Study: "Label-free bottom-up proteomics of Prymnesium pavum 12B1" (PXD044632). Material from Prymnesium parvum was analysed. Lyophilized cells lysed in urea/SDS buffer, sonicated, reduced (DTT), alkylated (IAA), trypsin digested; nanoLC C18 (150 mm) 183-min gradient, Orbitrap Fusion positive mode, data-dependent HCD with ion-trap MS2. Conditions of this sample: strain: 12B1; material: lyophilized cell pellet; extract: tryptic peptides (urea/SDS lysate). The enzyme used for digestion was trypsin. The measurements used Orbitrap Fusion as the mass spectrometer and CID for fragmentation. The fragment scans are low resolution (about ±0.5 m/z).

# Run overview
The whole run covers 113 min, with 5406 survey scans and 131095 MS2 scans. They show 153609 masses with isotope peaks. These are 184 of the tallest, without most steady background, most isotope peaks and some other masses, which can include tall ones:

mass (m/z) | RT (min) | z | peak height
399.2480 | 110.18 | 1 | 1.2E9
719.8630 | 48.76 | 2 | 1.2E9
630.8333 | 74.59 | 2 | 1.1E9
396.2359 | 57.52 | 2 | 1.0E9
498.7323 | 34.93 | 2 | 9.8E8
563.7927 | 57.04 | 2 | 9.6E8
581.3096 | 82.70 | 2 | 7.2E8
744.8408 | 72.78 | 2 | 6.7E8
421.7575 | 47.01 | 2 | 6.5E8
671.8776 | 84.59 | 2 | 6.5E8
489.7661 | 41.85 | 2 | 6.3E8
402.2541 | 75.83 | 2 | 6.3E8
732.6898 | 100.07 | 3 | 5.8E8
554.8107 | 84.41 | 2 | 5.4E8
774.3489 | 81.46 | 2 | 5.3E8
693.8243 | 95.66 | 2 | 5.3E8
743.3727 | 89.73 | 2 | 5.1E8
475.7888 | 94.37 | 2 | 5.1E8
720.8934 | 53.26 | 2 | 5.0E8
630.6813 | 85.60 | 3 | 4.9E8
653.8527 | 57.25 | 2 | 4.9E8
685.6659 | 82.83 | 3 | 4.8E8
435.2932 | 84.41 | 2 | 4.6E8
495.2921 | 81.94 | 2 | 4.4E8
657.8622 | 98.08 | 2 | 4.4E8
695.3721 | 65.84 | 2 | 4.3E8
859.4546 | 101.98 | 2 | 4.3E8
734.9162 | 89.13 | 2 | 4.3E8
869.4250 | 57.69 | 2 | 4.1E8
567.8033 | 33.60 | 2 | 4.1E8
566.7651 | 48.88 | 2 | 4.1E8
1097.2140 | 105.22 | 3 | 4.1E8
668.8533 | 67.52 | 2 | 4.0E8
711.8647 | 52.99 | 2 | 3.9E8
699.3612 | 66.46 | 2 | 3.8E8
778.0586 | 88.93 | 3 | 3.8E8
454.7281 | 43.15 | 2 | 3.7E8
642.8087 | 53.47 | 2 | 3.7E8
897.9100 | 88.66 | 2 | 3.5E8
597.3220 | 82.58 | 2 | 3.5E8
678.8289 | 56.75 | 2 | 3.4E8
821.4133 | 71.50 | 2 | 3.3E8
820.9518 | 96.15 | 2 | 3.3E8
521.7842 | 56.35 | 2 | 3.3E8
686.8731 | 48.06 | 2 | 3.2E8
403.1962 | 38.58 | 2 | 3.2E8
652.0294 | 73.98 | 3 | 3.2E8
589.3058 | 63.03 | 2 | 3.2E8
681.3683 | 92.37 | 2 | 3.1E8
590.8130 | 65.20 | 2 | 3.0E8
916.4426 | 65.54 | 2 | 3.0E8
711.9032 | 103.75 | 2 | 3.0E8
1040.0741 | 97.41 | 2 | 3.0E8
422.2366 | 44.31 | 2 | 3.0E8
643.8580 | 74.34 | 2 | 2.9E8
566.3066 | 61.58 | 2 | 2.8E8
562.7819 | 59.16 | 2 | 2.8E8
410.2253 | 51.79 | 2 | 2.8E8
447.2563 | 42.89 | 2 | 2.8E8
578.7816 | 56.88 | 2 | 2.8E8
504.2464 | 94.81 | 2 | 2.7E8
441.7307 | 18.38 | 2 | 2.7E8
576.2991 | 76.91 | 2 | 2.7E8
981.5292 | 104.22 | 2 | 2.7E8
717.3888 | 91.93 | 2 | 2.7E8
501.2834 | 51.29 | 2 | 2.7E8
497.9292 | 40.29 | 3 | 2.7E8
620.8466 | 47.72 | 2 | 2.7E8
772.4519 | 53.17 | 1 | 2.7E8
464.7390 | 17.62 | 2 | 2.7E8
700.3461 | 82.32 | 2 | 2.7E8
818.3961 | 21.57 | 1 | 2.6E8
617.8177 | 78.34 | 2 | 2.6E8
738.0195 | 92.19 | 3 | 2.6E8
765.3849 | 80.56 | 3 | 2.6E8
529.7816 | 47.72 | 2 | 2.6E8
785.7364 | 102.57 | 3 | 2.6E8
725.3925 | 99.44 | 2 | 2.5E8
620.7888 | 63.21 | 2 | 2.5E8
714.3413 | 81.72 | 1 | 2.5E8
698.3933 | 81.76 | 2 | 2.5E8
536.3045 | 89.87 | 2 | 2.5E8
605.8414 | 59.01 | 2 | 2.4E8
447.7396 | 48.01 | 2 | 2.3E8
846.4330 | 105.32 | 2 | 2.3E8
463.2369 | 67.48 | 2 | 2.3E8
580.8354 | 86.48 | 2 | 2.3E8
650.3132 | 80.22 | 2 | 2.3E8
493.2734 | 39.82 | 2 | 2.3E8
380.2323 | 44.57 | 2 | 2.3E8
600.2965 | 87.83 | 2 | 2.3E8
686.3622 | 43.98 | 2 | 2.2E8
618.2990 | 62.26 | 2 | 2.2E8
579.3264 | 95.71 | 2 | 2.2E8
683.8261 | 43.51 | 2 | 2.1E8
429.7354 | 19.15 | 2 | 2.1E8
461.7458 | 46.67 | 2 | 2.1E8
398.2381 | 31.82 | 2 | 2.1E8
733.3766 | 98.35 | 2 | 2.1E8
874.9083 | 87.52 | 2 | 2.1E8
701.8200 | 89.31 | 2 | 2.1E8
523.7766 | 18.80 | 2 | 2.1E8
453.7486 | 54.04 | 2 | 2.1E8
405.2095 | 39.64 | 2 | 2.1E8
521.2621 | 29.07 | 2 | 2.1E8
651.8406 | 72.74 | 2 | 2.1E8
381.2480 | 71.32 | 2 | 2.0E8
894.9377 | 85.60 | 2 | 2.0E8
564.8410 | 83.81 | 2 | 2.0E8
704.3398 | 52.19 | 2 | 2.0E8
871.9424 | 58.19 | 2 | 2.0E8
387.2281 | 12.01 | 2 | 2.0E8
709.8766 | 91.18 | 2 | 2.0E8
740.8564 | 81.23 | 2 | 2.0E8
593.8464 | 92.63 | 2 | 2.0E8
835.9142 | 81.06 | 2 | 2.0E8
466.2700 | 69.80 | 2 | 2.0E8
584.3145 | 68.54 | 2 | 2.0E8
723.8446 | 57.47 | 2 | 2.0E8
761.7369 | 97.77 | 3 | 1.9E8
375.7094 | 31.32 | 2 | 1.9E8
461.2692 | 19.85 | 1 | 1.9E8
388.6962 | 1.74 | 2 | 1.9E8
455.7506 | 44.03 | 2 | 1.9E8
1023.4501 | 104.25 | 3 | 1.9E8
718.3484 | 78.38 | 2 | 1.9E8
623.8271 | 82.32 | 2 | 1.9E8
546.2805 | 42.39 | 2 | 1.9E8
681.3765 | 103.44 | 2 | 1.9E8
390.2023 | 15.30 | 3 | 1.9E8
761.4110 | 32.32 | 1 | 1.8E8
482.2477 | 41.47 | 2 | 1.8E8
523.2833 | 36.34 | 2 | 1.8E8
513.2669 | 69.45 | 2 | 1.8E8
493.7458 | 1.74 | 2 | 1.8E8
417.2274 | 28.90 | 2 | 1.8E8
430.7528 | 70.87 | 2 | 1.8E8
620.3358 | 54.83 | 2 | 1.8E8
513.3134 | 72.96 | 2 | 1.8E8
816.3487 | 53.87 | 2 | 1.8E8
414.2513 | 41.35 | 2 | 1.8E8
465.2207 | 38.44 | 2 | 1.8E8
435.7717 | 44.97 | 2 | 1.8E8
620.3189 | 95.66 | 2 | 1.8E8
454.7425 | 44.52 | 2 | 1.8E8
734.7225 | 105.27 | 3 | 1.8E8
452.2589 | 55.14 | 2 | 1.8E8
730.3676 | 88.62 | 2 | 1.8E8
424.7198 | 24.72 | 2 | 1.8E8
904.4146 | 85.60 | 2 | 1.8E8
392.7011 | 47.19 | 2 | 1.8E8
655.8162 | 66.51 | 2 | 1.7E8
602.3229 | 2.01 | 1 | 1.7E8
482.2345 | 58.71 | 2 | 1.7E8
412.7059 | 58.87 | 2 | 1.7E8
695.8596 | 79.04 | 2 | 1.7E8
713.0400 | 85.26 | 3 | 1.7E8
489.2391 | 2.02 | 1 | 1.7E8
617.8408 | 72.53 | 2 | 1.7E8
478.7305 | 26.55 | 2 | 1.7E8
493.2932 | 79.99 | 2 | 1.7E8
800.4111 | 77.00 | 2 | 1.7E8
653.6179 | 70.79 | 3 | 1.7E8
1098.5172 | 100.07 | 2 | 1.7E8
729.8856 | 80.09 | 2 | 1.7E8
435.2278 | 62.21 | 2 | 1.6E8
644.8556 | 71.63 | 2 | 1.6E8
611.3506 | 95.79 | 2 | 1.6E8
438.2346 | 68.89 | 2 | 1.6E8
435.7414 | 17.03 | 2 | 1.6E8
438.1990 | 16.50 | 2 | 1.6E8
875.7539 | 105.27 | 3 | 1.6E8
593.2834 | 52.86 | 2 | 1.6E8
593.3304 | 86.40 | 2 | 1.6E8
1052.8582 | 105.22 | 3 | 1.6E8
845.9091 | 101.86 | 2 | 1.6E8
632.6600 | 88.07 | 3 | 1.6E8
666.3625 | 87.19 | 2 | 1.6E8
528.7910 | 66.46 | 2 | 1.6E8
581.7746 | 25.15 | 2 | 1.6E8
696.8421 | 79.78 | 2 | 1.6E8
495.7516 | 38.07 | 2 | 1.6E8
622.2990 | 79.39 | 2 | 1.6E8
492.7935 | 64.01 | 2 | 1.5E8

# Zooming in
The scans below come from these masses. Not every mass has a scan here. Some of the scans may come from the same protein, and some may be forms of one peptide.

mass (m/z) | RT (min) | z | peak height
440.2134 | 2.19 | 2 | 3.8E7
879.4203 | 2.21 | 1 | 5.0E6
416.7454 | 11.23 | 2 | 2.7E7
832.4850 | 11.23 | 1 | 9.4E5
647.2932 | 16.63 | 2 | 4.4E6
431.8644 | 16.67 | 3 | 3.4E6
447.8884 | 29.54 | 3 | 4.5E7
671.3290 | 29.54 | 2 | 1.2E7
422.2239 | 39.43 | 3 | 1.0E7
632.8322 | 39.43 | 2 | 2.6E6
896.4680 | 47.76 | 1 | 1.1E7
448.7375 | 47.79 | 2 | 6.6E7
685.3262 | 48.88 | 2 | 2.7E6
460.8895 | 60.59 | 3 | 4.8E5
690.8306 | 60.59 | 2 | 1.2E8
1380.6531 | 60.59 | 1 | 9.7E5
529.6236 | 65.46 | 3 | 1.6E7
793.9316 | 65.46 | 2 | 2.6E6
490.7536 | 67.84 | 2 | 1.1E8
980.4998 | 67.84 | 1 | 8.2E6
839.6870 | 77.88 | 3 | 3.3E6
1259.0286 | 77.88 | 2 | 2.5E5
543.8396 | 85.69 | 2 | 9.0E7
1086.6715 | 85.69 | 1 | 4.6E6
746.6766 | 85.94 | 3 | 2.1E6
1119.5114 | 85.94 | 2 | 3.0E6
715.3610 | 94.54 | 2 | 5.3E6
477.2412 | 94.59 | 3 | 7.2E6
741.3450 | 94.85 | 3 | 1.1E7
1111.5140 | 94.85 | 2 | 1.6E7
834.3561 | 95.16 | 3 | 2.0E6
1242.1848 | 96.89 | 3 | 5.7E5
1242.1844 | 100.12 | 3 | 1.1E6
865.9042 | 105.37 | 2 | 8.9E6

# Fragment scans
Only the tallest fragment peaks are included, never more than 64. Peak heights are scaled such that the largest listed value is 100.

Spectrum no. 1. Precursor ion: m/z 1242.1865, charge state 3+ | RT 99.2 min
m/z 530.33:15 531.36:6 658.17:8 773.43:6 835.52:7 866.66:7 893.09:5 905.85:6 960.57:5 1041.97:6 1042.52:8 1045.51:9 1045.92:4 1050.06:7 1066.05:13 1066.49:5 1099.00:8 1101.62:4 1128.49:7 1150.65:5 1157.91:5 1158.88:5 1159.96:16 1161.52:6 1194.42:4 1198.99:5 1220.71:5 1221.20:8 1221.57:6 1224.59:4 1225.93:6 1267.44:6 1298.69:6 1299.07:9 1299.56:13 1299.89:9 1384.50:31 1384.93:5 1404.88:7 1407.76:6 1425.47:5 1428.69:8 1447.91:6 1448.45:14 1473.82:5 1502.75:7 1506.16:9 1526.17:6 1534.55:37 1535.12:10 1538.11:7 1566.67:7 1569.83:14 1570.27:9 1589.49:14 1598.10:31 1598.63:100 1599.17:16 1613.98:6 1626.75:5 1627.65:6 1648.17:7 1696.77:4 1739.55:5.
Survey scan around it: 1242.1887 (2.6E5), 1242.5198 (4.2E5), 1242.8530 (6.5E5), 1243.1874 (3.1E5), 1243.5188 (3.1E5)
Suggested sequence: SDLDVGAGDQGIMFGYASDETENC(cam)M(ox)PLTHM(ox)MATK 0.40; alternatively SDLDVGAGDQGIMFGYASDETENC(cam)M(ox)PLTHMM(ox)ATK 0.40
The peaks do not settle the modification site.
Source protein: methionine adenosyltransferase (AB1Y20_005107, A0AB34J5M7), if the peptide is right
Explained peaks for the first candidate: 530.33: b5; 531.36: b5 isotope; 658.17: b7; 835.52: y7; 893.09: b18++; 1045.51: y9; 1050.06: y18++; 1099.00: y30+++; 1128.49: b12; 1159.96: y20++; 1299.07: y22++; 1384.50: y24++; 1448.45: y25++; 1534.55: y27++; 1569.83: y28++; 1589.49: y29-H2O++ or y29-NH3++; 1598.63: y29++; 1626.75: b16; 1627.65: b16 isotope; 1696.77: y14

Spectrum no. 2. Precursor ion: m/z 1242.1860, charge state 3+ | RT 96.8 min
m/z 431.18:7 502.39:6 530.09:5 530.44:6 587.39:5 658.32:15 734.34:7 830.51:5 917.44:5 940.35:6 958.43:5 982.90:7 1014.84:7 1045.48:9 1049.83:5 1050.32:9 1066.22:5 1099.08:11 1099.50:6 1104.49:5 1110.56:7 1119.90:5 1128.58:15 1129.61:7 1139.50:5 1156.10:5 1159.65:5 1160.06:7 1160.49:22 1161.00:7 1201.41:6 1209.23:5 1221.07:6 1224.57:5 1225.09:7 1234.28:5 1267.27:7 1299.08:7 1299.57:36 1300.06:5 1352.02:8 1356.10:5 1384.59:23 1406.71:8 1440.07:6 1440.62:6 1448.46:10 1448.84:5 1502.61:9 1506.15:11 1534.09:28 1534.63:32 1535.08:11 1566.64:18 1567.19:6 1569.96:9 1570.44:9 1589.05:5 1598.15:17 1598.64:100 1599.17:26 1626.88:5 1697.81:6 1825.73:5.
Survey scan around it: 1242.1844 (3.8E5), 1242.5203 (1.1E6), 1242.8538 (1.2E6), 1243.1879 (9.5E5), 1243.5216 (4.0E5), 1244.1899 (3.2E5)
Suggested sequence: SDLDVGAGDQGIMFGYASDETENC(cam)M(ox)PLTHMM(ox)ATK 0.45; alternatively SDLDVGAGDQGIMFGYASDETENC(cam)M(ox)PLTHM(ox)MATK 0.40
The peaks do not settle the modification site.
Source protein: methionine adenosyltransferase (AB1Y20_005107, A0AB34J5M7)
Explained peaks for the first candidate: 431.18: b4; 530.44: b5; 587.39: b6; 658.32: b7; 734.34: y6; 830.51: b9; 940.35: b10-H2O; 958.43: b10; 1045.48: y9; 1050.32: y18++; 1099.08: y30+++; 1110.56: b12-H2O; 1128.58: b12; 1129.61: b12 isotope; 1160.06: y20++; 1224.57: y21-H2O++; 1267.27: b24++; 1299.08: y22++; 1406.71: b14; 1448.46: y25++; 1534.63: y27++; 1569.96: y28++; 1598.64: y29++; 1626.88: b16; 1697.81: b17; 1825.73: y15

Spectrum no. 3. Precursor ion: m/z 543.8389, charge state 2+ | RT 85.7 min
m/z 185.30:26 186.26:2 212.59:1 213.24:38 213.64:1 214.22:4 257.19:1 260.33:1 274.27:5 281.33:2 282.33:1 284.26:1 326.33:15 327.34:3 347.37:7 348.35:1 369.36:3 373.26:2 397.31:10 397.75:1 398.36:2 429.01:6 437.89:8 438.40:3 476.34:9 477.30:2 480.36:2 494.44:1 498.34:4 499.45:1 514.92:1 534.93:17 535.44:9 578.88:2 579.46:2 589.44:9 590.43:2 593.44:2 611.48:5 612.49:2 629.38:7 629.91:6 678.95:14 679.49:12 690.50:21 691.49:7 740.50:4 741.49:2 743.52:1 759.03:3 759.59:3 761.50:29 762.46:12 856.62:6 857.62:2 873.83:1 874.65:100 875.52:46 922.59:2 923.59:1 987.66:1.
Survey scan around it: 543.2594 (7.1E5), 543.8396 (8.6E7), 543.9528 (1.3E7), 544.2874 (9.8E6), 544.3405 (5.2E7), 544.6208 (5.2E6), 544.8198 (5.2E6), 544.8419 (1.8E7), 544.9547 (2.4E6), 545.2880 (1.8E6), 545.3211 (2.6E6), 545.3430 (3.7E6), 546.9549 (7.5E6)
Suggested sequence: VILATLESIK 0.99
Source protein: methionine adenosyltransferase (AB1Y20_005107, A0AB34J5M7)
Explained peaks: 185.30: a2; 213.24: b2; 326.33: b3; 347.37: y3; 369.36: a4; 397.31: b4; 437.89: y8++; 476.34: y4; 477.30: y4 isotope; 480.36: b5-H2O; 498.34: b5; 499.45: b5 isotope; 534.93: parent-H2O++; 589.44: y5; 590.43: y5 isotope; 593.44: b6-H2O; 611.48: b6; 612.49: b6 isotope; 690.50: y6; 691.49: y6 isotope; 740.50: b7; 741.49: b7 isotope; 761.50: y7; 762.46: y7 isotope; 856.62: y8-H2O; 874.65: y8; 875.52: y8 isotope; 922.59: b9-H2O; 923.59: b9-H2O isotope

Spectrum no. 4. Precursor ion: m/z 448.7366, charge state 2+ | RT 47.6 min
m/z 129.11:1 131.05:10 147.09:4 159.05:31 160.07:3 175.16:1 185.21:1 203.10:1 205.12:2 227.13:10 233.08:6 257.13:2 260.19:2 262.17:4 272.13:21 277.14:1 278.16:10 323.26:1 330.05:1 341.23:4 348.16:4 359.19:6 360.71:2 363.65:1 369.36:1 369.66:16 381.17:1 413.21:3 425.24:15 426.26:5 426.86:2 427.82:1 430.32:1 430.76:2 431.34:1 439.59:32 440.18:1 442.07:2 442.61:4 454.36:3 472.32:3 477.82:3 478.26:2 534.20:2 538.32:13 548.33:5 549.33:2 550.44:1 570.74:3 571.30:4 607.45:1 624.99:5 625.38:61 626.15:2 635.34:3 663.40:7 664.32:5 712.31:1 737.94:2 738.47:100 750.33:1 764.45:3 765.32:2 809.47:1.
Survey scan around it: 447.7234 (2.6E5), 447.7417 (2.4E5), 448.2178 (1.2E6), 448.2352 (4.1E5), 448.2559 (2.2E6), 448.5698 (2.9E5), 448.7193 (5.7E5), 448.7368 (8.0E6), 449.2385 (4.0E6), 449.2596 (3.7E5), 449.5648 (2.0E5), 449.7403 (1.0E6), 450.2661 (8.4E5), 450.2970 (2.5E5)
Suggested sequence: SALSIYDK 0.99
Source protein: methionine adenosyltransferase (AB1Y20_005107, A0AB34J5M7)
Explained peaks: 131.05: a2; 147.09: y1; 159.05: b2; 262.17: y2; 272.13: b3; 341.23: b4-H2O; 359.19: b4; 369.66: y6++; 425.24: y3; 426.26: y3 isotope; 439.59: parent-H2O++; 454.36: b5-H2O; 472.32: b5; 538.32: y4; 625.38: y5; 635.34: b6; 738.47: y6

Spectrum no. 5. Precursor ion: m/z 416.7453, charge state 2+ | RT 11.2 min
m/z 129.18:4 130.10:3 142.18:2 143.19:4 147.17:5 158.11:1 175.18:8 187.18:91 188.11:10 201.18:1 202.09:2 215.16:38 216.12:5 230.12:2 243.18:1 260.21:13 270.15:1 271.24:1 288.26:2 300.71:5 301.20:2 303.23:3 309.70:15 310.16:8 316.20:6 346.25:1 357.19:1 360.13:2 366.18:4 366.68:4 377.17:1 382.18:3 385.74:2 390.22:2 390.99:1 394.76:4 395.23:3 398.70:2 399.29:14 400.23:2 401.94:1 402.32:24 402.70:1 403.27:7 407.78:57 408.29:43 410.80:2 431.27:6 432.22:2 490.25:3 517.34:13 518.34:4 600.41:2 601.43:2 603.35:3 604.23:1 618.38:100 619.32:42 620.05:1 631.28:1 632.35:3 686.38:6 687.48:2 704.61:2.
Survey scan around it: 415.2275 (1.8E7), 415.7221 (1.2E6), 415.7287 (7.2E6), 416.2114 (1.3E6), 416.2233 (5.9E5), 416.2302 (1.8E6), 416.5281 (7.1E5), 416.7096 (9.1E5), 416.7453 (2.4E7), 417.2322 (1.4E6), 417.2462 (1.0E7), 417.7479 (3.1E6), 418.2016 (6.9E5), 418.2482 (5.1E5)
Suggested sequence: TLTDVRK 0.99
Source protein: methionine adenosyltransferase (AB1Y20_005107, A0AB34J5M7)
Explained peaks: 129.18: y1-H2O; 147.17: y1; 187.18: a2; 215.16: b2; 288.26: a3; 303.23: y2; 309.70: y5++; 316.20: b3; 402.32: y3; 407.78: parent-H2O++; 431.27: b4; 432.22: b4 isotope; 517.34: y4; 518.34: y4 isotope; 618.38: y5; 619.32: y5 isotope; 686.38: b6; 687.48: b6 isotope

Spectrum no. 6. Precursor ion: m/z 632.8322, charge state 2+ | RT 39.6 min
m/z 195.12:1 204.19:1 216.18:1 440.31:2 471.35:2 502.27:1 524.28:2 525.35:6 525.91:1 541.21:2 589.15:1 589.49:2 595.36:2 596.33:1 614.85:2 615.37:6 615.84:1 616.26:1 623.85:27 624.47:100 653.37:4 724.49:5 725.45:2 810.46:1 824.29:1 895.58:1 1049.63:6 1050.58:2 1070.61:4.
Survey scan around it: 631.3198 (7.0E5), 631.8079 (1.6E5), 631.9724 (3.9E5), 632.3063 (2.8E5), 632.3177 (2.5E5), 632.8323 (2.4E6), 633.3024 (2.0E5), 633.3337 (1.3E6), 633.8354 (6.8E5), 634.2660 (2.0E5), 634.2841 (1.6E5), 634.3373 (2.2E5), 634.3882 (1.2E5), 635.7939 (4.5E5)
Suggested sequence: QSPDIAGGVHVGK 0.99
Source protein: methionine adenosyltransferase (AB1Y20_005107, A0AB34J5M7)
Explained peaks: 204.19: y2; 216.18: b2; 440.31: y4; 524.28: b5-NH3; 525.35: y11++; 623.85: parent-H2O++; 653.37: y7; 724.49: y8; 725.45: y8 isotope; 1049.63: y11; 1050.58: y11 isotope

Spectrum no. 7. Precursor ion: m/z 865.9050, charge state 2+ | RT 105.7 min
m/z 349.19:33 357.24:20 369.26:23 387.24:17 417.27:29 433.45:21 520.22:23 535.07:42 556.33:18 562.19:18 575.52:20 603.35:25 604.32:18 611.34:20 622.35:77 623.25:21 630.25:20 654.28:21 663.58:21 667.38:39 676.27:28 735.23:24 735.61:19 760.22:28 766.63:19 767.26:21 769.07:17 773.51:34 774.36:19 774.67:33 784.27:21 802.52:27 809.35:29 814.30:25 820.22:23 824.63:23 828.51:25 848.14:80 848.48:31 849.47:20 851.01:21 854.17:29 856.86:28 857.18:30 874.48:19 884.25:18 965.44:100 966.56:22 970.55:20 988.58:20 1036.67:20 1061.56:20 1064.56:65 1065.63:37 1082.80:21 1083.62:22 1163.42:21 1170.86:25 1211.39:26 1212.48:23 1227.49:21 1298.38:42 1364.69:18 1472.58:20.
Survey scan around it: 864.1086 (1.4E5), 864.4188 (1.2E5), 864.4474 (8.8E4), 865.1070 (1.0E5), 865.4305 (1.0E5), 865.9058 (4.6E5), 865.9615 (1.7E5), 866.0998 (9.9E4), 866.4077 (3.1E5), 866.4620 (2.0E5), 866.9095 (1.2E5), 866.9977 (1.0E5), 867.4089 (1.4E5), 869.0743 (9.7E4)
Suggested sequence: IGFDSFVDDLSSVDSK 0.99
Source protein: methionine adenosyltransferase (AB1Y20_005107, A0AB34J5M7)
Explained peaks: 349.19: y3; 433.45: b4; 520.22: b5; 535.07: y5; 622.35: y6; 623.25: y6 isotope; 667.38: b6; 735.23: y7; 766.63: b7; 809.35: y15++; 857.18: parent-H2O++; 965.44: y9; 966.56: y9 isotope; 1064.56: y10; 1065.63: y10 isotope; 1211.39: y11; 1212.48: y11 isotope; 1298.38: y12; 1364.69: b13-H2O

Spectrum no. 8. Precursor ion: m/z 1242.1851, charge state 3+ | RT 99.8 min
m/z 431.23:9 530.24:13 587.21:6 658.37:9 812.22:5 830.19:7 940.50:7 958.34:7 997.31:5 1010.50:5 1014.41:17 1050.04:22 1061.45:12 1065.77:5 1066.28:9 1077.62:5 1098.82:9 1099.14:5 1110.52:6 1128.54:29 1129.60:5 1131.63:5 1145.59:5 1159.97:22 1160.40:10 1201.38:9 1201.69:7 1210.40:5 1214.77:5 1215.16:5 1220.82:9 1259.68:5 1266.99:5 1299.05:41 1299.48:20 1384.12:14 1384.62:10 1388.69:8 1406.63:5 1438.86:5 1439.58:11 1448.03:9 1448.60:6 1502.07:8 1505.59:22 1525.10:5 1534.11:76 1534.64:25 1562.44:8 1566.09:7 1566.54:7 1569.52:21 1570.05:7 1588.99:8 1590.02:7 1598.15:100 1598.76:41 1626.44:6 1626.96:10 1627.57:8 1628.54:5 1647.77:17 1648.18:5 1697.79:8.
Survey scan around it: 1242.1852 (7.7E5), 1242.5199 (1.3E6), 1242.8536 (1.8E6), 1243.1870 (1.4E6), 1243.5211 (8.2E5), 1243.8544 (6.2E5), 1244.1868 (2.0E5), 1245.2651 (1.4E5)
Suggested sequence: SDLDVGAGDQGIMFGYASDETENC(cam)MPLTHM(ox)M(ox)ATK 0.75; alternatively SDLDVGAGDQGIMFGYASDETENC(cam)M(ox)PLTHM(ox)MATK 0.10; alternatively SDLDVGAGDQGIMFGYASDETENC(cam)M(ox)PLTHMM(ox)ATK 0.10
The peaks do not settle the modification site.
Source protein: methionine adenosyltransferase (AB1Y20_005107, A0AB34J5M7)
Explained peaks for the first candidate: 431.23: b4; 530.24: b5; 587.21: b6; 658.37: b7; 940.50: b10-H2O; 958.34: b10; 1014.41: y17++; 1050.04: y18++; 1061.45: y9; 1098.82: y30+++; 1110.52: b12-H2O; 1128.54: b12; 1129.60: b12 isotope; 1131.63: y19++; 1159.97: y20++; 1259.68: b13; 1266.99: b24++; 1299.05: y22++; 1384.12: y24++; 1388.69: b14-H2O; 1406.63: b14; 1439.58: y25-NH3++ or y25-H2O++; 1448.03: y25++; 1505.59: y26++; 1525.10: y27-H2O++; 1534.11: y27++; 1569.52: y28++; 1598.15: y29++; 1647.77: y30++; 1697.79: b17

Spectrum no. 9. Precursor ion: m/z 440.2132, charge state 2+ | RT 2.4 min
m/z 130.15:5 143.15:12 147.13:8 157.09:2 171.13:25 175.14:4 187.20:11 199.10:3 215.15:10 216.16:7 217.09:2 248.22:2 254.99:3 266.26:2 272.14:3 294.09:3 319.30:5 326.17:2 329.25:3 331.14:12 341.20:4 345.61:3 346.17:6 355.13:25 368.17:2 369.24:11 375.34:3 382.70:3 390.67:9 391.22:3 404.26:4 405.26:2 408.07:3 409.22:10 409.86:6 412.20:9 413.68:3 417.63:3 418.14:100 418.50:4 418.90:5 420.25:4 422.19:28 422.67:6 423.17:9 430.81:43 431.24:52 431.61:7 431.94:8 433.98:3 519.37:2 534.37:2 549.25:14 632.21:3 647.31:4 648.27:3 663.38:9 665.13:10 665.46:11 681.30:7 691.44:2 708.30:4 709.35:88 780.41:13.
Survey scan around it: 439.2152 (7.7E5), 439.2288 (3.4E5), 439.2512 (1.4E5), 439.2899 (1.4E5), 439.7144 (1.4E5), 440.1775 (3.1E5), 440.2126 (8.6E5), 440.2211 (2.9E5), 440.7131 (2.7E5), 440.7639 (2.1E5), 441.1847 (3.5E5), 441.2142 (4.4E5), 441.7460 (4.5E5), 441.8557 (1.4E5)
Suggested sequence: VAC(cam)ETATK 0.99
Source protein: methionine adenosyltransferase (AB1Y20_005107, A0AB34J5M7)
Explained peaks: 130.15: y1-NH3; 143.15: a2; 147.13: y1; 171.13: b2; 248.22: y2; 319.30: y3; 331.14: b3; 355.13: y6++; 390.67: y7++; 420.25: y4; 431.24: parent-H2O++; 549.25: y5; 632.21: b6; 709.35: y6; 780.41: y7

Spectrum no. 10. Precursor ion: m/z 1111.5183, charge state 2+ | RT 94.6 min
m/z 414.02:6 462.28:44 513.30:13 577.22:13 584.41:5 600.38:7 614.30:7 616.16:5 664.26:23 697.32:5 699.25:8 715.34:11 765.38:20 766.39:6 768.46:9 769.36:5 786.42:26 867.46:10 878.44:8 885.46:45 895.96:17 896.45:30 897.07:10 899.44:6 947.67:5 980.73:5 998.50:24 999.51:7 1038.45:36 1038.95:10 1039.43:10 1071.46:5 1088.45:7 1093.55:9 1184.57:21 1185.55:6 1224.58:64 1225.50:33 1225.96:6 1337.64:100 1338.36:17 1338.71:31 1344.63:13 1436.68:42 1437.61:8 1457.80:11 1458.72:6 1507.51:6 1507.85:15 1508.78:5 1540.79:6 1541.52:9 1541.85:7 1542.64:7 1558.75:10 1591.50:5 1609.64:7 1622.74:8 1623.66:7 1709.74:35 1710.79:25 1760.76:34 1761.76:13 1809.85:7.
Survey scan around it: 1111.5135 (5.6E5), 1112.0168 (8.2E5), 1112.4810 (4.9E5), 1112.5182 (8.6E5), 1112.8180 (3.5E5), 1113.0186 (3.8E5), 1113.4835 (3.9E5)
Suggested sequence: VADQVSDAVLDAC(cam)LTSDPMSK 0.99
Source protein: methionine adenosyltransferase (AB1Y20_005107, A0AB34J5M7)
Explained peaks: 462.28: y4; 513.30: b5; 577.22: y5; 600.38: b6; 664.26: y6; 697.32: b7-H2O; 715.34: b7; 765.38: y7; 766.39: y7 isotope; 768.46: b8-H2O; 786.42: b8; 867.46: b9-H2O; 878.44: y8; 885.46: b9; 895.96: y17-H2O++; 998.50: b10; 999.51: b10 isotope; 1038.45: y9; 1184.57: b12; 1185.55: b12 isotope; 1224.58: y11; 1225.50: y11 isotope; 1337.64: y12; 1344.63: b13; 1436.68: y13; 1437.61: y13 isotope; 1457.80: b14; 1458.72: b14 isotope; 1507.85: y14; 1508.78: y14 isotope; 1540.79: b15-H2O; 1541.85: b15-NH3; 1558.75: b15; 1622.74: y15; 1623.66: y15 isotope; 1709.74: y16; 1710.79: y16 isotope; 1760.76: b17; 1761.76: b17 isotope

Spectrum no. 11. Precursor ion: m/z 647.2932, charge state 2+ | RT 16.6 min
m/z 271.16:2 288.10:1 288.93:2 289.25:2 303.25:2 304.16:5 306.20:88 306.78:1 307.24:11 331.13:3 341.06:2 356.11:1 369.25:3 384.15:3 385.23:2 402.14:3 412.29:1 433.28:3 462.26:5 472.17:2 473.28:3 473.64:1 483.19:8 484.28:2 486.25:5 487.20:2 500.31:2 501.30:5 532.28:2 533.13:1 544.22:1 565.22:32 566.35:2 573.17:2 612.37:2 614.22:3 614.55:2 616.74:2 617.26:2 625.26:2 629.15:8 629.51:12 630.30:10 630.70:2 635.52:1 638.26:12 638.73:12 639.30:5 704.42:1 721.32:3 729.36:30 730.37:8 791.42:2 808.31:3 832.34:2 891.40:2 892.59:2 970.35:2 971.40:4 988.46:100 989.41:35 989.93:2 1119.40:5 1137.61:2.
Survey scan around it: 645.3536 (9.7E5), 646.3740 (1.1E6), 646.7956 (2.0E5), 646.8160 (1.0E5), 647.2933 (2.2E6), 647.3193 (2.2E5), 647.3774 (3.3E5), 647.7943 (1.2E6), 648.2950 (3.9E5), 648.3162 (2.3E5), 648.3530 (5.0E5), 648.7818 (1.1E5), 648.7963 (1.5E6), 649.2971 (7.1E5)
Suggested sequence: RTVEQDGSDMR 0.99
Source protein: methionine adenosyltransferase (AB1Y20_005107, A0AB34J5M7)
Explained peaks: 306.20: y2; 486.25: b4; 487.20: b4 isotope; 565.22: y5; 566.35: y5 isotope; 614.22: b5; 638.26: parent-H2O++; 729.36: b6; 730.37: b6 isotope; 808.31: y7; 970.35: b9-H2O; 971.40: b9-NH3; 988.46: b9; 989.41: b9 isotope

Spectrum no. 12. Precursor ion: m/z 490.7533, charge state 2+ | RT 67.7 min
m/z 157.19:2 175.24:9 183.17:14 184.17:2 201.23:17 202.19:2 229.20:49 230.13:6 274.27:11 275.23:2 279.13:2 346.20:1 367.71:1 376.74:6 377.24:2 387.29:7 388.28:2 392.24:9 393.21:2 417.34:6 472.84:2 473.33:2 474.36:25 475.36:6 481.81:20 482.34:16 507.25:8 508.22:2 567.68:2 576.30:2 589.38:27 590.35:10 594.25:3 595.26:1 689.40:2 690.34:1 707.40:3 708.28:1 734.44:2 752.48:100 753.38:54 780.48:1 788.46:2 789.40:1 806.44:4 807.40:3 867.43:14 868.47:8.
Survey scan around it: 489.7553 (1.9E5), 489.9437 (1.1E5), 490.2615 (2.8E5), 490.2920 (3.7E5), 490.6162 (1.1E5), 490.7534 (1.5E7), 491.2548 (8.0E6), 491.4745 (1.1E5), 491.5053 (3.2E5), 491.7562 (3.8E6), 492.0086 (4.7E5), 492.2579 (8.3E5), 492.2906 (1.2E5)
Suggested sequence: LDYDSIVR 0.99
Source protein: methionine adenosyltransferase (AB1Y20_005107, A0AB34J5M7)
Explained peaks: 157.19: y1-H2O; 175.24: y1; 201.23: a2; 229.20: b2; 274.27: y2; 376.74: y6++; 387.29: y3; 388.28: y3 isotope; 392.24: b3; 393.21: b3 isotope; 474.36: y4; 475.36: y4 isotope; 481.81: parent-H2O++; 507.25: b4; 508.22: b4 isotope; 576.30: b5-H2O; 589.38: y5; 590.35: y5 isotope; 594.25: b5; 595.26: b5 isotope; 689.40: b6-H2O; 690.34: b6-H2O isotope; 707.40: b6; 708.28: b6 isotope; 734.44: y6-H2O; 752.48: y6; 753.38: y6 isotope; 788.46: b7-H2O; 789.40: b7-H2O isotope; 806.44: b7; 807.40: b7 isotope; 867.43: y7; 868.47: y7 isotope

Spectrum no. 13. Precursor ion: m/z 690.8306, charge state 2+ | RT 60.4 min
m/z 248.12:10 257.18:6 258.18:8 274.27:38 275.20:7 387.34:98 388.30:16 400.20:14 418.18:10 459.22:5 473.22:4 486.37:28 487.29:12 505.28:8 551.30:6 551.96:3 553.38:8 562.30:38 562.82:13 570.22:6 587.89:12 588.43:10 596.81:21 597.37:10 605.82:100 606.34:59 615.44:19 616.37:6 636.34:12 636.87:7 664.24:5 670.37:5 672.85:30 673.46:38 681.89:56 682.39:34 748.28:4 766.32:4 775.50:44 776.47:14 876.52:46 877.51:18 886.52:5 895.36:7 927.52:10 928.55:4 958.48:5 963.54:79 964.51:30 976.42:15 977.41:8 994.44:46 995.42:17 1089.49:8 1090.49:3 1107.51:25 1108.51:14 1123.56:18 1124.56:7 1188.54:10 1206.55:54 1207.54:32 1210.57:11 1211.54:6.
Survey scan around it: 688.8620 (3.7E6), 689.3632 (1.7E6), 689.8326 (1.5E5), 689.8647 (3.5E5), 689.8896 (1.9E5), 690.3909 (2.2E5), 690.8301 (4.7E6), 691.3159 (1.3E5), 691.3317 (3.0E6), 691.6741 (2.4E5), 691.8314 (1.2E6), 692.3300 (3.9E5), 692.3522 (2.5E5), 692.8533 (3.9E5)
Suggested sequence: GLSC(cam)STC(cam)EVLVR 0.99
Source protein: methionine adenosyltransferase (AB1Y20_005107, A0AB34J5M7)
Explained peaks: 257.18: y2-NH3; 258.18: b3; 274.27: y2; 387.34: y3; 400.20: b4-H2O; 418.18: b4; 486.37: y4; 505.28: b5; 553.38: y9-H2O++; 562.30: y9++; 596.81: y10-H2O++; 597.37: y5-H2O; 605.82: y10++; 606.34: b6; 615.44: y5; 616.37: y5 isotope; 681.89: parent-H2O++; 748.28: b7-H2O; 766.32: b7; 775.50: y6; 776.47: y6 isotope; 876.52: y7; 877.51: y7 isotope; 895.36: b8; 963.54: y8; 964.51: y8 isotope; 976.42: b9-H2O; 977.41: b9-H2O isotope; 994.44: b9; 995.42: b9 isotope; 1089.49: b10-H2O; 1090.49: b10-H2O isotope; 1107.51: b10; 1108.51: b10 isotope; 1123.56: y9; 1124.56: y9 isotope; 1188.54: b11-H2O; 1206.55: b11; 1207.54: b11 isotope; 1210.57: y10; 1211.54: y10 isotope

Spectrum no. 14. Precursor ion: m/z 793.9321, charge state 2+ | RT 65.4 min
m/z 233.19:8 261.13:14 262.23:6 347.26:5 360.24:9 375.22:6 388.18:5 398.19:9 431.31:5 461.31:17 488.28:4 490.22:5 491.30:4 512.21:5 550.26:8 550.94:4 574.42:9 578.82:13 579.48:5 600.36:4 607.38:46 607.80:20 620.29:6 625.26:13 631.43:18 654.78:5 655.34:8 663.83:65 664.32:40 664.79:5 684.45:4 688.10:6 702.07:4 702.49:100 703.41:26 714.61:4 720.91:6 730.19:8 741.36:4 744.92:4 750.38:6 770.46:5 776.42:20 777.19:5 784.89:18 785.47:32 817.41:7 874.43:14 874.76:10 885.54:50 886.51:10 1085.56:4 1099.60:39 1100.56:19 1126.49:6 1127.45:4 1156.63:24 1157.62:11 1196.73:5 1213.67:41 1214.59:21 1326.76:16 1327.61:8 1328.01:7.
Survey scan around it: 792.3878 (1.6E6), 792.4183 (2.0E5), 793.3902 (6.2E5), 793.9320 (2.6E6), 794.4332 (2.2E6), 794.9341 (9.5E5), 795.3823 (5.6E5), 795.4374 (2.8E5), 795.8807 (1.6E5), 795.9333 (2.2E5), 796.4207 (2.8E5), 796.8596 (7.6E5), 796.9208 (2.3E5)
Suggested sequence: FIIGGPQGDAGLTGRK 0.99
Source protein: methionine adenosyltransferase (AB1Y20_005107, A0AB34J5M7)
Explained peaks: 233.19: a2; 261.13: b2; 360.24: y3; 431.31: b4; 461.31: y4; 488.28: b5; 550.26: y11++; 574.42: y5; 578.82: y12++; 607.38: y13++; 631.43: y6; 663.83: y14++; 684.45: y7-H2O; 702.49: y7; 703.41: y7 isotope; 770.46: b8; 784.89: parent-H2O++; 817.41: y8; 874.43: y9; 885.54: b9; 886.51: b9 isotope; 1099.60: y11; 1100.56: y11 isotope; 1126.49: b12; 1127.45: b12 isotope; 1156.63: y12; 1157.62: y12 isotope; 1196.73: y13-NH3; 1213.67: y13; 1214.59: y13 isotope; 1326.76: y14; 1327.61: y14 isotope

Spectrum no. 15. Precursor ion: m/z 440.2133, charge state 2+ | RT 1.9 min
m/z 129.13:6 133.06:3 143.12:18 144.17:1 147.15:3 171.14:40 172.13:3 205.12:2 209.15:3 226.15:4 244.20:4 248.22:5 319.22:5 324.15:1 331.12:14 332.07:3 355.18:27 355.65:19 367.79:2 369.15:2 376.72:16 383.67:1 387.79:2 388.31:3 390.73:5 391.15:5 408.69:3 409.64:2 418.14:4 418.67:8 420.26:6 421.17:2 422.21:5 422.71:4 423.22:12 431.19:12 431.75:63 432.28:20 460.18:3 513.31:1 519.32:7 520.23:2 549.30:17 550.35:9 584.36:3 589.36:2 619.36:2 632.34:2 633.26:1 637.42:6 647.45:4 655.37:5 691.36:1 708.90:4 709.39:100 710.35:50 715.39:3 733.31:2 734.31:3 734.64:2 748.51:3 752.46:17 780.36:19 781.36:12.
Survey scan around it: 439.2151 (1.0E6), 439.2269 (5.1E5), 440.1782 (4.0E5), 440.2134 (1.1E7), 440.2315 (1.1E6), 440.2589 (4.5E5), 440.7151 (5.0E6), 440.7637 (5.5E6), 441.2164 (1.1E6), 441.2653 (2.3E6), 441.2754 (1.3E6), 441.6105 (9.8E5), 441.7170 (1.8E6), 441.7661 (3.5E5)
Same precursor as scan 9. The peaks in common include scan 9's y2, y3, y4, y5, y6, y6++, y7 and y7++.
Suggested sequence: VAC(cam)ETATK 0.99
Source protein: methionine adenosyltransferase (AB1Y20_005107, A0AB34J5M7)
Explained peaks: 129.13: y1-H2O; 143.12: a2; 147.15: y1; 171.14: b2; 248.22: y2; 319.22: y3; 331.12: b3; 355.18: y6++; 390.73: y7++; 420.26: y4; 421.17: y4 isotope; 431.19: parent-H2O++; 460.18: b4; 549.30: y5; 709.39: y6; 710.35: y6 isotope; 715.39: b7-H2O; 733.31: b7; 780.36: y7; 781.36: y7 isotope

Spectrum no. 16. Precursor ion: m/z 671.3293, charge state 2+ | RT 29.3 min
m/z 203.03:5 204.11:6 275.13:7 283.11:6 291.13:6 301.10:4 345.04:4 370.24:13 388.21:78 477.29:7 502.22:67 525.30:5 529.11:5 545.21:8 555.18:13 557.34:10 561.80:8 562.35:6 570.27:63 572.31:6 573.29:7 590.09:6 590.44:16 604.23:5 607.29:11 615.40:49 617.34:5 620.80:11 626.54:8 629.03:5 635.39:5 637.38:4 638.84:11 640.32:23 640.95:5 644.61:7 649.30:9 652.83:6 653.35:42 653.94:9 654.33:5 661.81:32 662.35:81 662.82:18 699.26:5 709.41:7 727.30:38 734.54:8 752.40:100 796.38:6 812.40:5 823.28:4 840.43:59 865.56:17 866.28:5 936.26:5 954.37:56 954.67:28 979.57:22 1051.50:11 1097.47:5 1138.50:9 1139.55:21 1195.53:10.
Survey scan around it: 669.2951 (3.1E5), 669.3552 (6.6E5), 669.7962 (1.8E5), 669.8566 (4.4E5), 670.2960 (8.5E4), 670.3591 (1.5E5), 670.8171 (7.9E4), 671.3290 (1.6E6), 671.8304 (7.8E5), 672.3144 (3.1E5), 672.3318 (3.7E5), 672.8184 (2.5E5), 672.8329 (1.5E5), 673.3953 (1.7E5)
Suggested sequence: TTC(cam)NLHINPSGK 0.99
Source protein: methionine adenosyltransferase (AB1Y20_005107, A0AB34J5M7)
Explained peaks: 203.03: b2; 204.11: y2; 291.13: y3; 345.04: b3-H2O; 370.24: y4-H2O; 388.21: y4; 477.29: b4; 502.22: y5; 562.35: a5; 570.27: y10++; 572.31: b5-H2O; 573.29: b5-NH3; 590.44: b5; 615.40: y6; 620.80: y11++; 662.35: parent-H2O++; 709.41: b6-H2O; 727.30: b6; 752.40: y7; 812.40: a7; 823.28: b7-NH3; 840.43: b7; 865.56: y8; 954.37: b8; 979.57: y9; 1051.50: b9; 1138.50: b10; 1139.55: y10; 1195.53: b11

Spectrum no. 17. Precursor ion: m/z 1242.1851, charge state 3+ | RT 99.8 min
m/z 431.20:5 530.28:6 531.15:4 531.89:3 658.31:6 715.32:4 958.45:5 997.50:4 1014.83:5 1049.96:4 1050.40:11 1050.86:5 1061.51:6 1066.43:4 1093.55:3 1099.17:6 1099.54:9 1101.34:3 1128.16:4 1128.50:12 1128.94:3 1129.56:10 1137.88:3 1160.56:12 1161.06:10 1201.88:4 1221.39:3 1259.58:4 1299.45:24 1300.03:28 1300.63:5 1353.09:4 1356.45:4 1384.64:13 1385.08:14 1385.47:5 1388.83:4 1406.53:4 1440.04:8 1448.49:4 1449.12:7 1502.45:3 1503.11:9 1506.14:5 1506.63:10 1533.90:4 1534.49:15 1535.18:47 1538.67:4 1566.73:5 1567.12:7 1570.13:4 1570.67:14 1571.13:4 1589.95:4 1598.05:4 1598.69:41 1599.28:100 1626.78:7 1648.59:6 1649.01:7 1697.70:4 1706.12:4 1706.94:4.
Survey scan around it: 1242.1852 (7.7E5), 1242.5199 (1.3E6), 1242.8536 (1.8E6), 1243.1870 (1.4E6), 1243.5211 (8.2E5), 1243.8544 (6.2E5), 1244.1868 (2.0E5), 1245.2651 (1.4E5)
Suggested sequence: SDLDVGAGDQGIMFGYASDETENC(cam)MPLTHM(ox)M(ox)ATK 0.75; alternatively SDLDVGAGDQGIMFGYASDETENC(cam)M(ox)PLTHMM(ox)ATK 0.05; alternatively SDLDVGAGDQGIMFGYASDETENC(cam)M(ox)PLTHM(ox)MATK 0.05
The peaks do not settle the modification site.
Source protein: methionine adenosyltransferase (AB1Y20_005107, A0AB34J5M7)
Explained peaks for the first candidate: 431.20: b4; 530.28: b5; 658.31: b7; 715.32: b8; 958.45: b10; 997.50: b11-H2O; 1050.40: y18++; 1061.51: y9; 1128.50: b12; 1259.58: b13; 1299.45: y22++; 1406.53: b14; 1534.49: y27++; 1626.78: b16; 1697.70: b17

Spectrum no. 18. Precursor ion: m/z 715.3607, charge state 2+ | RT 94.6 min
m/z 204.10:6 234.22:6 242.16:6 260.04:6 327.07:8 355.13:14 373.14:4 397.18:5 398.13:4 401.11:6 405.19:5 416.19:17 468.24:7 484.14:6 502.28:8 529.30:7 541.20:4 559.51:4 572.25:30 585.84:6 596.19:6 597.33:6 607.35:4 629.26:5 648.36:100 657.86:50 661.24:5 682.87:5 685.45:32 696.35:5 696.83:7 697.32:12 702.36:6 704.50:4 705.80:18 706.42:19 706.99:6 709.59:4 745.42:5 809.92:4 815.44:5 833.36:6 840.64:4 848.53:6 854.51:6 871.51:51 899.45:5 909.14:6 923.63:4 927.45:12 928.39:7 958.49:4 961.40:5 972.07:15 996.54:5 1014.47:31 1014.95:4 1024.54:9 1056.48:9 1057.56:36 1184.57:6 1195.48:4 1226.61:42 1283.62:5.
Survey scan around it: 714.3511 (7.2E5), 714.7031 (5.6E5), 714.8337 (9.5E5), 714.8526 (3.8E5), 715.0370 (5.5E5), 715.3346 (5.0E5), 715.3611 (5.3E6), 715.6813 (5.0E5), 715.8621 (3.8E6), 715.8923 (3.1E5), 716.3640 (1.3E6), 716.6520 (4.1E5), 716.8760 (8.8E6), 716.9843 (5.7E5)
Suggested sequence: DGSLWWLRPDGK 0.99
Source protein: methionine adenosyltransferase (AB1Y20_005107, A0AB34J5M7)
Explained peaks: 204.10: y2; 242.16: b3-H2O; 260.04: b3; 355.13: b4-H2O; 373.14: b4; 416.19: y4; 529.30: y8++; 541.20: b5-H2O; 572.25: y5; 585.84: y9++; 657.86: y11++; 685.45: y6; 706.42: parent-H2O++; 745.42: b6; 854.51: y7-NH3; 871.51: y7; 996.54: b8-H2O; 1014.47: b8; 1057.56: y8; 1226.61: b10; 1283.62: b11

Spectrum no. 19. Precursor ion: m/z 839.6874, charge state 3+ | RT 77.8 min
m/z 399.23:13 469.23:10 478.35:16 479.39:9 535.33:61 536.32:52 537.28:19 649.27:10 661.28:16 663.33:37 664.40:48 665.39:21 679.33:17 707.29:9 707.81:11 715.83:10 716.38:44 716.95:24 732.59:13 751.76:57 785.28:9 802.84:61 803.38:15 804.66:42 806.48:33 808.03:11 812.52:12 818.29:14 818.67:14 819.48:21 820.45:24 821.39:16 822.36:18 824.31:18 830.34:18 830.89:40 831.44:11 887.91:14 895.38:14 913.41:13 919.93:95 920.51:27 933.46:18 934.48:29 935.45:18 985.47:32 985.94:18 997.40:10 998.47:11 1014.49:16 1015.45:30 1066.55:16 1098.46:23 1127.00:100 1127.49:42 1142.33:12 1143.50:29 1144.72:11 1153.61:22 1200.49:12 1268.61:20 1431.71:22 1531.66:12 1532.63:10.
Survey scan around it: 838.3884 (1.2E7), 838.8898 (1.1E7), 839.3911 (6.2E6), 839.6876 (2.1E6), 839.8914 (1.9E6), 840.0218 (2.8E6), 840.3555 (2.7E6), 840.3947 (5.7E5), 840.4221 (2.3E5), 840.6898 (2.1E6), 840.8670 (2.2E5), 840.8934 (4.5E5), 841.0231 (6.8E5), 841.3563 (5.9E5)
Suggested sequence: YTGPEMYAPSM(ox)EEM(ox)NELIHDK 0.90
Source protein: methionine adenosyltransferase (AB1Y20_005107, A0AB34J5M7)
Explained peaks: 399.23: y3; 661.28: b6-H2O; 679.33: b6; 751.76: b13++ or y19+++; 802.84: y13++; 824.31: b7-H2O; 895.38: b8-H2O; 913.41: b8; 919.93: y15++; 985.47: y16++; 997.40: y8-H2O; 998.47: y8-NH3; 1015.45: y8; 1098.46: y18++; 1127.00: y19++

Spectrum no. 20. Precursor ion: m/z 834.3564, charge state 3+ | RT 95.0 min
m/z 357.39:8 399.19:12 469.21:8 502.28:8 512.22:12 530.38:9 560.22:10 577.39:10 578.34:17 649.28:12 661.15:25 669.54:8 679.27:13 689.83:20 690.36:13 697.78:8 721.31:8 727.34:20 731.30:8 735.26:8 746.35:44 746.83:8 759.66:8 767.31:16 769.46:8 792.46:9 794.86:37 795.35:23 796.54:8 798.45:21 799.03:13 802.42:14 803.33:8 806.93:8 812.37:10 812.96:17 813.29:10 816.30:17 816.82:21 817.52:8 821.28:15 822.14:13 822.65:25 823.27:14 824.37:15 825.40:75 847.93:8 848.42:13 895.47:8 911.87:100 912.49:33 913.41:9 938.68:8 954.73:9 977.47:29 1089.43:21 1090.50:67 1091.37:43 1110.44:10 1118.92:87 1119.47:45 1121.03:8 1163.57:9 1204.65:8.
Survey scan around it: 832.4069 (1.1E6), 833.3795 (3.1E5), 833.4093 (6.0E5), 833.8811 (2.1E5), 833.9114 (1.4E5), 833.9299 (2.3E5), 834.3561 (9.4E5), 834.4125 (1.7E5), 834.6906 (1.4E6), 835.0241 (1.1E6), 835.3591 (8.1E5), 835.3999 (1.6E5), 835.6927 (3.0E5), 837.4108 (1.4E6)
Compared with scan 19, this peptide measures about 15.99 Da lighter. Shared peaks include that scan's b6 and y3. Shifted by that mass, divided by the ion's charge: that scan's y13++ to 794.86, y15++ to 911.87, y16++ to 977.47, y18++ to 1090.50, y19++ to 1118.92.
Suggested sequence: YTGPEMYAPSM(ox)EEMNELIHDK 0.55; alternatively YTGPEMYAPSMEEM(ox)NELIHDK 0.30
The peaks do not settle the modification site.
Source protein: methionine adenosyltransferase (AB1Y20_005107, A0AB34J5M7)
Explained peaks for the first candidate: 399.19: y3; 469.21: y11+++; 512.22: y4; 679.27: b6; 746.35: y12++; 794.86: y13++; 824.37: b7-H2O; 911.87: y15++; 977.47: y16++; 1090.50: y18++; 1118.92: y19++

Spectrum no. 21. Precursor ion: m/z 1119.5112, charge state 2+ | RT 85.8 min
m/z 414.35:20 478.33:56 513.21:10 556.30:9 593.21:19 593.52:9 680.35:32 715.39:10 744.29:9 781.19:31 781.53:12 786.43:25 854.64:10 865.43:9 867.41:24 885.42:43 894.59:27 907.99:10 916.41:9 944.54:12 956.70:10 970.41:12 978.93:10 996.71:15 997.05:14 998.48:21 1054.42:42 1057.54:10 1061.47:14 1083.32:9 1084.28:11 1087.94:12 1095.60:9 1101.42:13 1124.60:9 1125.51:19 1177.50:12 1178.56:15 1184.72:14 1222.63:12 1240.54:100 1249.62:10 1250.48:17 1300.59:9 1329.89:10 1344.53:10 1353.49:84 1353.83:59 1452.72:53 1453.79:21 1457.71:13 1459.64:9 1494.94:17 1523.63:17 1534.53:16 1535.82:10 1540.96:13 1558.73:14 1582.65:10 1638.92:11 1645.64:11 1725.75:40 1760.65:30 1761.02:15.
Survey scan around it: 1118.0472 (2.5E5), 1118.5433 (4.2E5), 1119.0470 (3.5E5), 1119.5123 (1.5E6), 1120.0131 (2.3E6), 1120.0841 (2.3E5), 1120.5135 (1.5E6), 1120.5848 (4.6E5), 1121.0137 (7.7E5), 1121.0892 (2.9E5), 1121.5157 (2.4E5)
Against scan 10, the neutral mass is about 15.99 Da heavier. Shared peaks include that scan's b8, b9, b10, b12, b13, b14, b15 and b17. Moved by the same mass: that scan's y4 to 478.33, y5 to 593.21, y6 to 680.35, y7 to 781.19, y8 to 894.59.
Suggested sequence: VADQVSDAVLDAC(cam)LTSDPM(ox)SK 0.99
Source protein: methionine adenosyltransferase (AB1Y20_005107, A0AB34J5M7)
Explained peaks: 414.35: b4; 478.33: y4; 513.21: b5; 593.21: y5; 680.35: y6; 715.39: b7; 781.19: y7; 786.43: b8; 867.41: b9-H2O; 885.42: b9; 894.59: y8; 998.48: b10; 1054.42: y9; 1095.60: b11-H2O; 1125.51: y10; 1184.72: b12; 1240.54: y11; 1344.53: b13; 1353.49: y12; 1452.72: y13; 1453.79: y13 isotope; 1457.71: b14; 1523.63: y14; 1558.73: b15; 1638.92: y15; 1645.64: b16; 1725.75: y16; 1760.65: b17

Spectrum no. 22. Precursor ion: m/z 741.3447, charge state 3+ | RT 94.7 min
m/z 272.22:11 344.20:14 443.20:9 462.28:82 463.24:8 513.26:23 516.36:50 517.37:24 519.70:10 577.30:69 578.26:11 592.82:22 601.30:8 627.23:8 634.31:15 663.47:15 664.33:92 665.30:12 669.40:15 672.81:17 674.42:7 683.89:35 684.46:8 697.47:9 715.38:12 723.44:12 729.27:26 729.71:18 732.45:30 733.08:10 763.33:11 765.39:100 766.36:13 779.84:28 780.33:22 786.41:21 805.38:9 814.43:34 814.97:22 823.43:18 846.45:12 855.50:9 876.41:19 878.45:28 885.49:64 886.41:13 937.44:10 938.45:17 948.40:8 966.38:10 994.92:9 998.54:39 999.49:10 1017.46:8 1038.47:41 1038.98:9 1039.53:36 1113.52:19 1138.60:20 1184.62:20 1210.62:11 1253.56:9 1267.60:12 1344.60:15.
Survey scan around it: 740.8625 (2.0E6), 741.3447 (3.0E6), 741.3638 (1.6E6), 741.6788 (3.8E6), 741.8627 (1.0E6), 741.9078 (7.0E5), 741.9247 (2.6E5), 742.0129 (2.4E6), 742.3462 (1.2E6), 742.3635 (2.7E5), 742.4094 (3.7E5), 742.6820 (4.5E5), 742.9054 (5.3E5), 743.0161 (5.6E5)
Same neutral mass as scan 10, at another charge and at about the same time. Recurring here: scan 10's b12, b13, y4, y5, y6, y7, y8 and y9.
Suggested sequence: VADQVSDAVLDAC(cam)LTSDPMSK 0.99
Source protein: methionine adenosyltransferase (AB1Y20_005107, A0AB34J5M7)
Explained peaks: 462.28: y4; 463.24: y4 isotope; 513.26: b5; 577.30: y5; 578.26: y5 isotope; 592.82: b12++; 664.33: y6; 665.30: y6 isotope; 669.40: y12++; 672.81: b13++; 715.38: b7; 729.27: b14++; 765.39: y7; 766.36: y7 isotope; 779.84: b15++; 786.41: b8; 814.43: b16-H2O++; 823.43: b16++; 846.45: y16-H2O++; 855.50: y16++; 878.45: y8; 885.49: b9; 886.41: b9 isotope; 994.92: b19++; 998.54: b10; 999.49: b10 isotope; 1017.46: y19-H2O++; 1038.47: y9; 1113.52: b11; 1184.62: b12; 1344.60: b13

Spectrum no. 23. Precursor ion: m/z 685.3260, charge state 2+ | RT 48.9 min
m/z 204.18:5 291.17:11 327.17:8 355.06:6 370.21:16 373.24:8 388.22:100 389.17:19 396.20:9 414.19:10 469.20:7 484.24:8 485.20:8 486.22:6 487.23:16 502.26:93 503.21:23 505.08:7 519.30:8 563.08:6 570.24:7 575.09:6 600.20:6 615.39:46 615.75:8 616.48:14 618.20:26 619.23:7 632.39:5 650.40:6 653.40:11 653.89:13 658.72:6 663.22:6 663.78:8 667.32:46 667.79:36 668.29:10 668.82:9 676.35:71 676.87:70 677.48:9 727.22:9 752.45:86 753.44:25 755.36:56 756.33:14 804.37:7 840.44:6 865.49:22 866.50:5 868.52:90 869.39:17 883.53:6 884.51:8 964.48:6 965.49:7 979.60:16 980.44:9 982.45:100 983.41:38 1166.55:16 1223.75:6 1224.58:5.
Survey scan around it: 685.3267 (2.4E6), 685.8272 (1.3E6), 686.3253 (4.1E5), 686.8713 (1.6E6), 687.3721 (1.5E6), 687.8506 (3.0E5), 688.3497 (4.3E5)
Relative to scan 16, the neutral mass is about 27.99 Da heavier. Shared peaks include scan 16's y3, y4, y5, y6, y7, y8, y9 and y10++. Moved by the same mass: scan 16's b4 to 505.08, b5 to 618.20, b6 to 755.36, b7 to 868.52, b8 to 982.45.
Suggested sequence: (fo)-TTC(cam)NLHINPSGK 0.90
Source protein: methionine adenosyltransferase (AB1Y20_005107, A0AB34J5M7)
Explained peaks: 204.18: y2; 291.17: y3; 370.21: y4-H2O; 373.24: b3-H2O; 388.22: y4; 389.17: y4 isotope; 484.24: y5-H2O; 487.23: b4-H2O; 502.26: y5; 503.21: y5 isotope; 505.08: b4; 570.24: y10++; 600.20: b5-H2O; 615.39: y6; 618.20: b5; 619.23: b5 isotope; 676.35: parent-H2O++; 752.45: y7; 753.44: y7 isotope; 755.36: b6; 756.33: b6 isotope; 840.44: a7; 865.49: y8; 866.50: y8 isotope; 868.52: b7; 869.39: b7 isotope; 964.48: b8-H2O; 965.49: b8-NH3; 979.60: y9; 980.44: y9 isotope; 982.45: b8; 983.41: b8 isotope; 1166.55: b10

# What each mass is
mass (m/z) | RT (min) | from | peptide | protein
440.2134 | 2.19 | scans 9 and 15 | VAC(cam)ETATK | methionine adenosyltransferase (A0AB34J5M7)
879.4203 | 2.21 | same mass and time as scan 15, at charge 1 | VAC(cam)ETATK | methionine adenosyltransferase (A0AB34J5M7)
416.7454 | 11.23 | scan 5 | TLTDVRK | methionine adenosyltransferase (A0AB34J5M7)
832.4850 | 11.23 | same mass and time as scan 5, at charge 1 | TLTDVRK | methionine adenosyltransferase (A0AB34J5M7)
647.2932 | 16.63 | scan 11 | RTVEQDGSDMR | methionine adenosyltransferase (A0AB34J5M7)
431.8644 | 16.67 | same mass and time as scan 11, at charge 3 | RTVEQDGSDMR | methionine adenosyltransferase (A0AB34J5M7)
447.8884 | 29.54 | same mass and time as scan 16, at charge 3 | TTC(cam)NLHINPSGK | methionine adenosyltransferase (A0AB34J5M7)
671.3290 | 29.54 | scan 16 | TTC(cam)NLHINPSGK | methionine adenosyltransferase (A0AB34J5M7)
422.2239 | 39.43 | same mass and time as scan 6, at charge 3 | QSPDIAGGVHVGK | methionine adenosyltransferase (A0AB34J5M7)
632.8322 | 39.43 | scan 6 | QSPDIAGGVHVGK | methionine adenosyltransferase (A0AB34J5M7)
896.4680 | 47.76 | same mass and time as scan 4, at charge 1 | SALSIYDK | methionine adenosyltransferase (A0AB34J5M7)
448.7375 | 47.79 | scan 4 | SALSIYDK | methionine adenosyltransferase (A0AB34J5M7)
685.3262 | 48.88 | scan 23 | (fo)-TTC(cam)NLHINPSGK | methionine adenosyltransferase (A0AB34J5M7)
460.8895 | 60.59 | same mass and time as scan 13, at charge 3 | GLSC(cam)STC(cam)EVLVR | methionine adenosyltransferase (A0AB34J5M7)
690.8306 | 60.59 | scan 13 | GLSC(cam)STC(cam)EVLVR | methionine adenosyltransferase (A0AB34J5M7)
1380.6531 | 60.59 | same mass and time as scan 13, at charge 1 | GLSC(cam)STC(cam)EVLVR | methionine adenosyltransferase (A0AB34J5M7)
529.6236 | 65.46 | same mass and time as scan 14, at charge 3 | FIIGGPQGDAGLTGRK | methionine adenosyltransferase (A0AB34J5M7)
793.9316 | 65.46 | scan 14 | FIIGGPQGDAGLTGRK | methionine adenosyltransferase (A0AB34J5M7)
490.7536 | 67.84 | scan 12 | LDYDSIVR | methionine adenosyltransferase (A0AB34J5M7)
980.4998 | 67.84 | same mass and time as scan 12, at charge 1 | LDYDSIVR | methionine adenosyltransferase (A0AB34J5M7)
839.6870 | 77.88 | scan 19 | YTGPEMYAPSM(ox)EEM(ox)NELIHDK | methionine adenosyltransferase (A0AB34J5M7)
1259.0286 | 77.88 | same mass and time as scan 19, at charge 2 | YTGPEMYAPSM(ox)EEM(ox)NELIHDK | methionine adenosyltransferase (A0AB34J5M7)
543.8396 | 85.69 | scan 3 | VILATLESIK | methionine adenosyltransferase (A0AB34J5M7)
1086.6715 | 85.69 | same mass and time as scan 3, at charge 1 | VILATLESIK | methionine adenosyltransferase (A0AB34J5M7)
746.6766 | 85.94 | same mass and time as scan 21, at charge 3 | VADQVSDAVLDAC(cam)LTSDPM(ox)SK | methionine adenosyltransferase (A0AB34J5M7)
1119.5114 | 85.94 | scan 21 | VADQVSDAVLDAC(cam)LTSDPM(ox)SK | methionine adenosyltransferase (A0AB34J5M7)
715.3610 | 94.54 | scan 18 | DGSLWWLRPDGK | methionine adenosyltransferase (A0AB34J5M7)
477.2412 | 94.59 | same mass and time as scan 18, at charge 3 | DGSLWWLRPDGK | methionine adenosyltransferase (A0AB34J5M7)
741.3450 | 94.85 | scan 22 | VADQVSDAVLDAC(cam)LTSDPMSK | methionine adenosyltransferase (A0AB34J5M7)
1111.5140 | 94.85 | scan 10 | VADQVSDAVLDAC(cam)LTSDPMSK | methionine adenosyltransferase (A0AB34J5M7)
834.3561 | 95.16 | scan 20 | YTGPEMYAPSM(ox)EEMNELIHDK (site uncertain) | methionine adenosyltransferase (A0AB34J5M7)
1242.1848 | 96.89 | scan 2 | SDLDVGAGDQGIMFGYASDETENC(cam)M(ox)PLTHMM(ox)ATK (site uncertain) | methionine adenosyltransferase (A0AB34J5M7)
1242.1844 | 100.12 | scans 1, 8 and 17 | SDLDVGAGDQGIMFGYASDETENC(cam)MPLTHM(ox)M(ox)ATK (site uncertain) | methionine adenosyltransferase (A0AB34J5M7)
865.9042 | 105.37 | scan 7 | IGFDSFVDDLSSVDSK | methionine adenosyltransferase (A0AB34J5M7)

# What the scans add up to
- Scans 2, 3, 4, 5, 6, 7, 8, 9, 10, 11, 12, 13, 14, 15, 16, 17, 18, 19, 20, 21, 22 and 23: 15 peptides of methionine adenosyltransferase (AB1Y20_005107, A0AB34J5M7). These scans cover residues 30-58, 74-81, 87-114, 118-164, 168-186, 223-233, 236-266 and 272-307 of its 473 residues. Scan 1 may belong here too.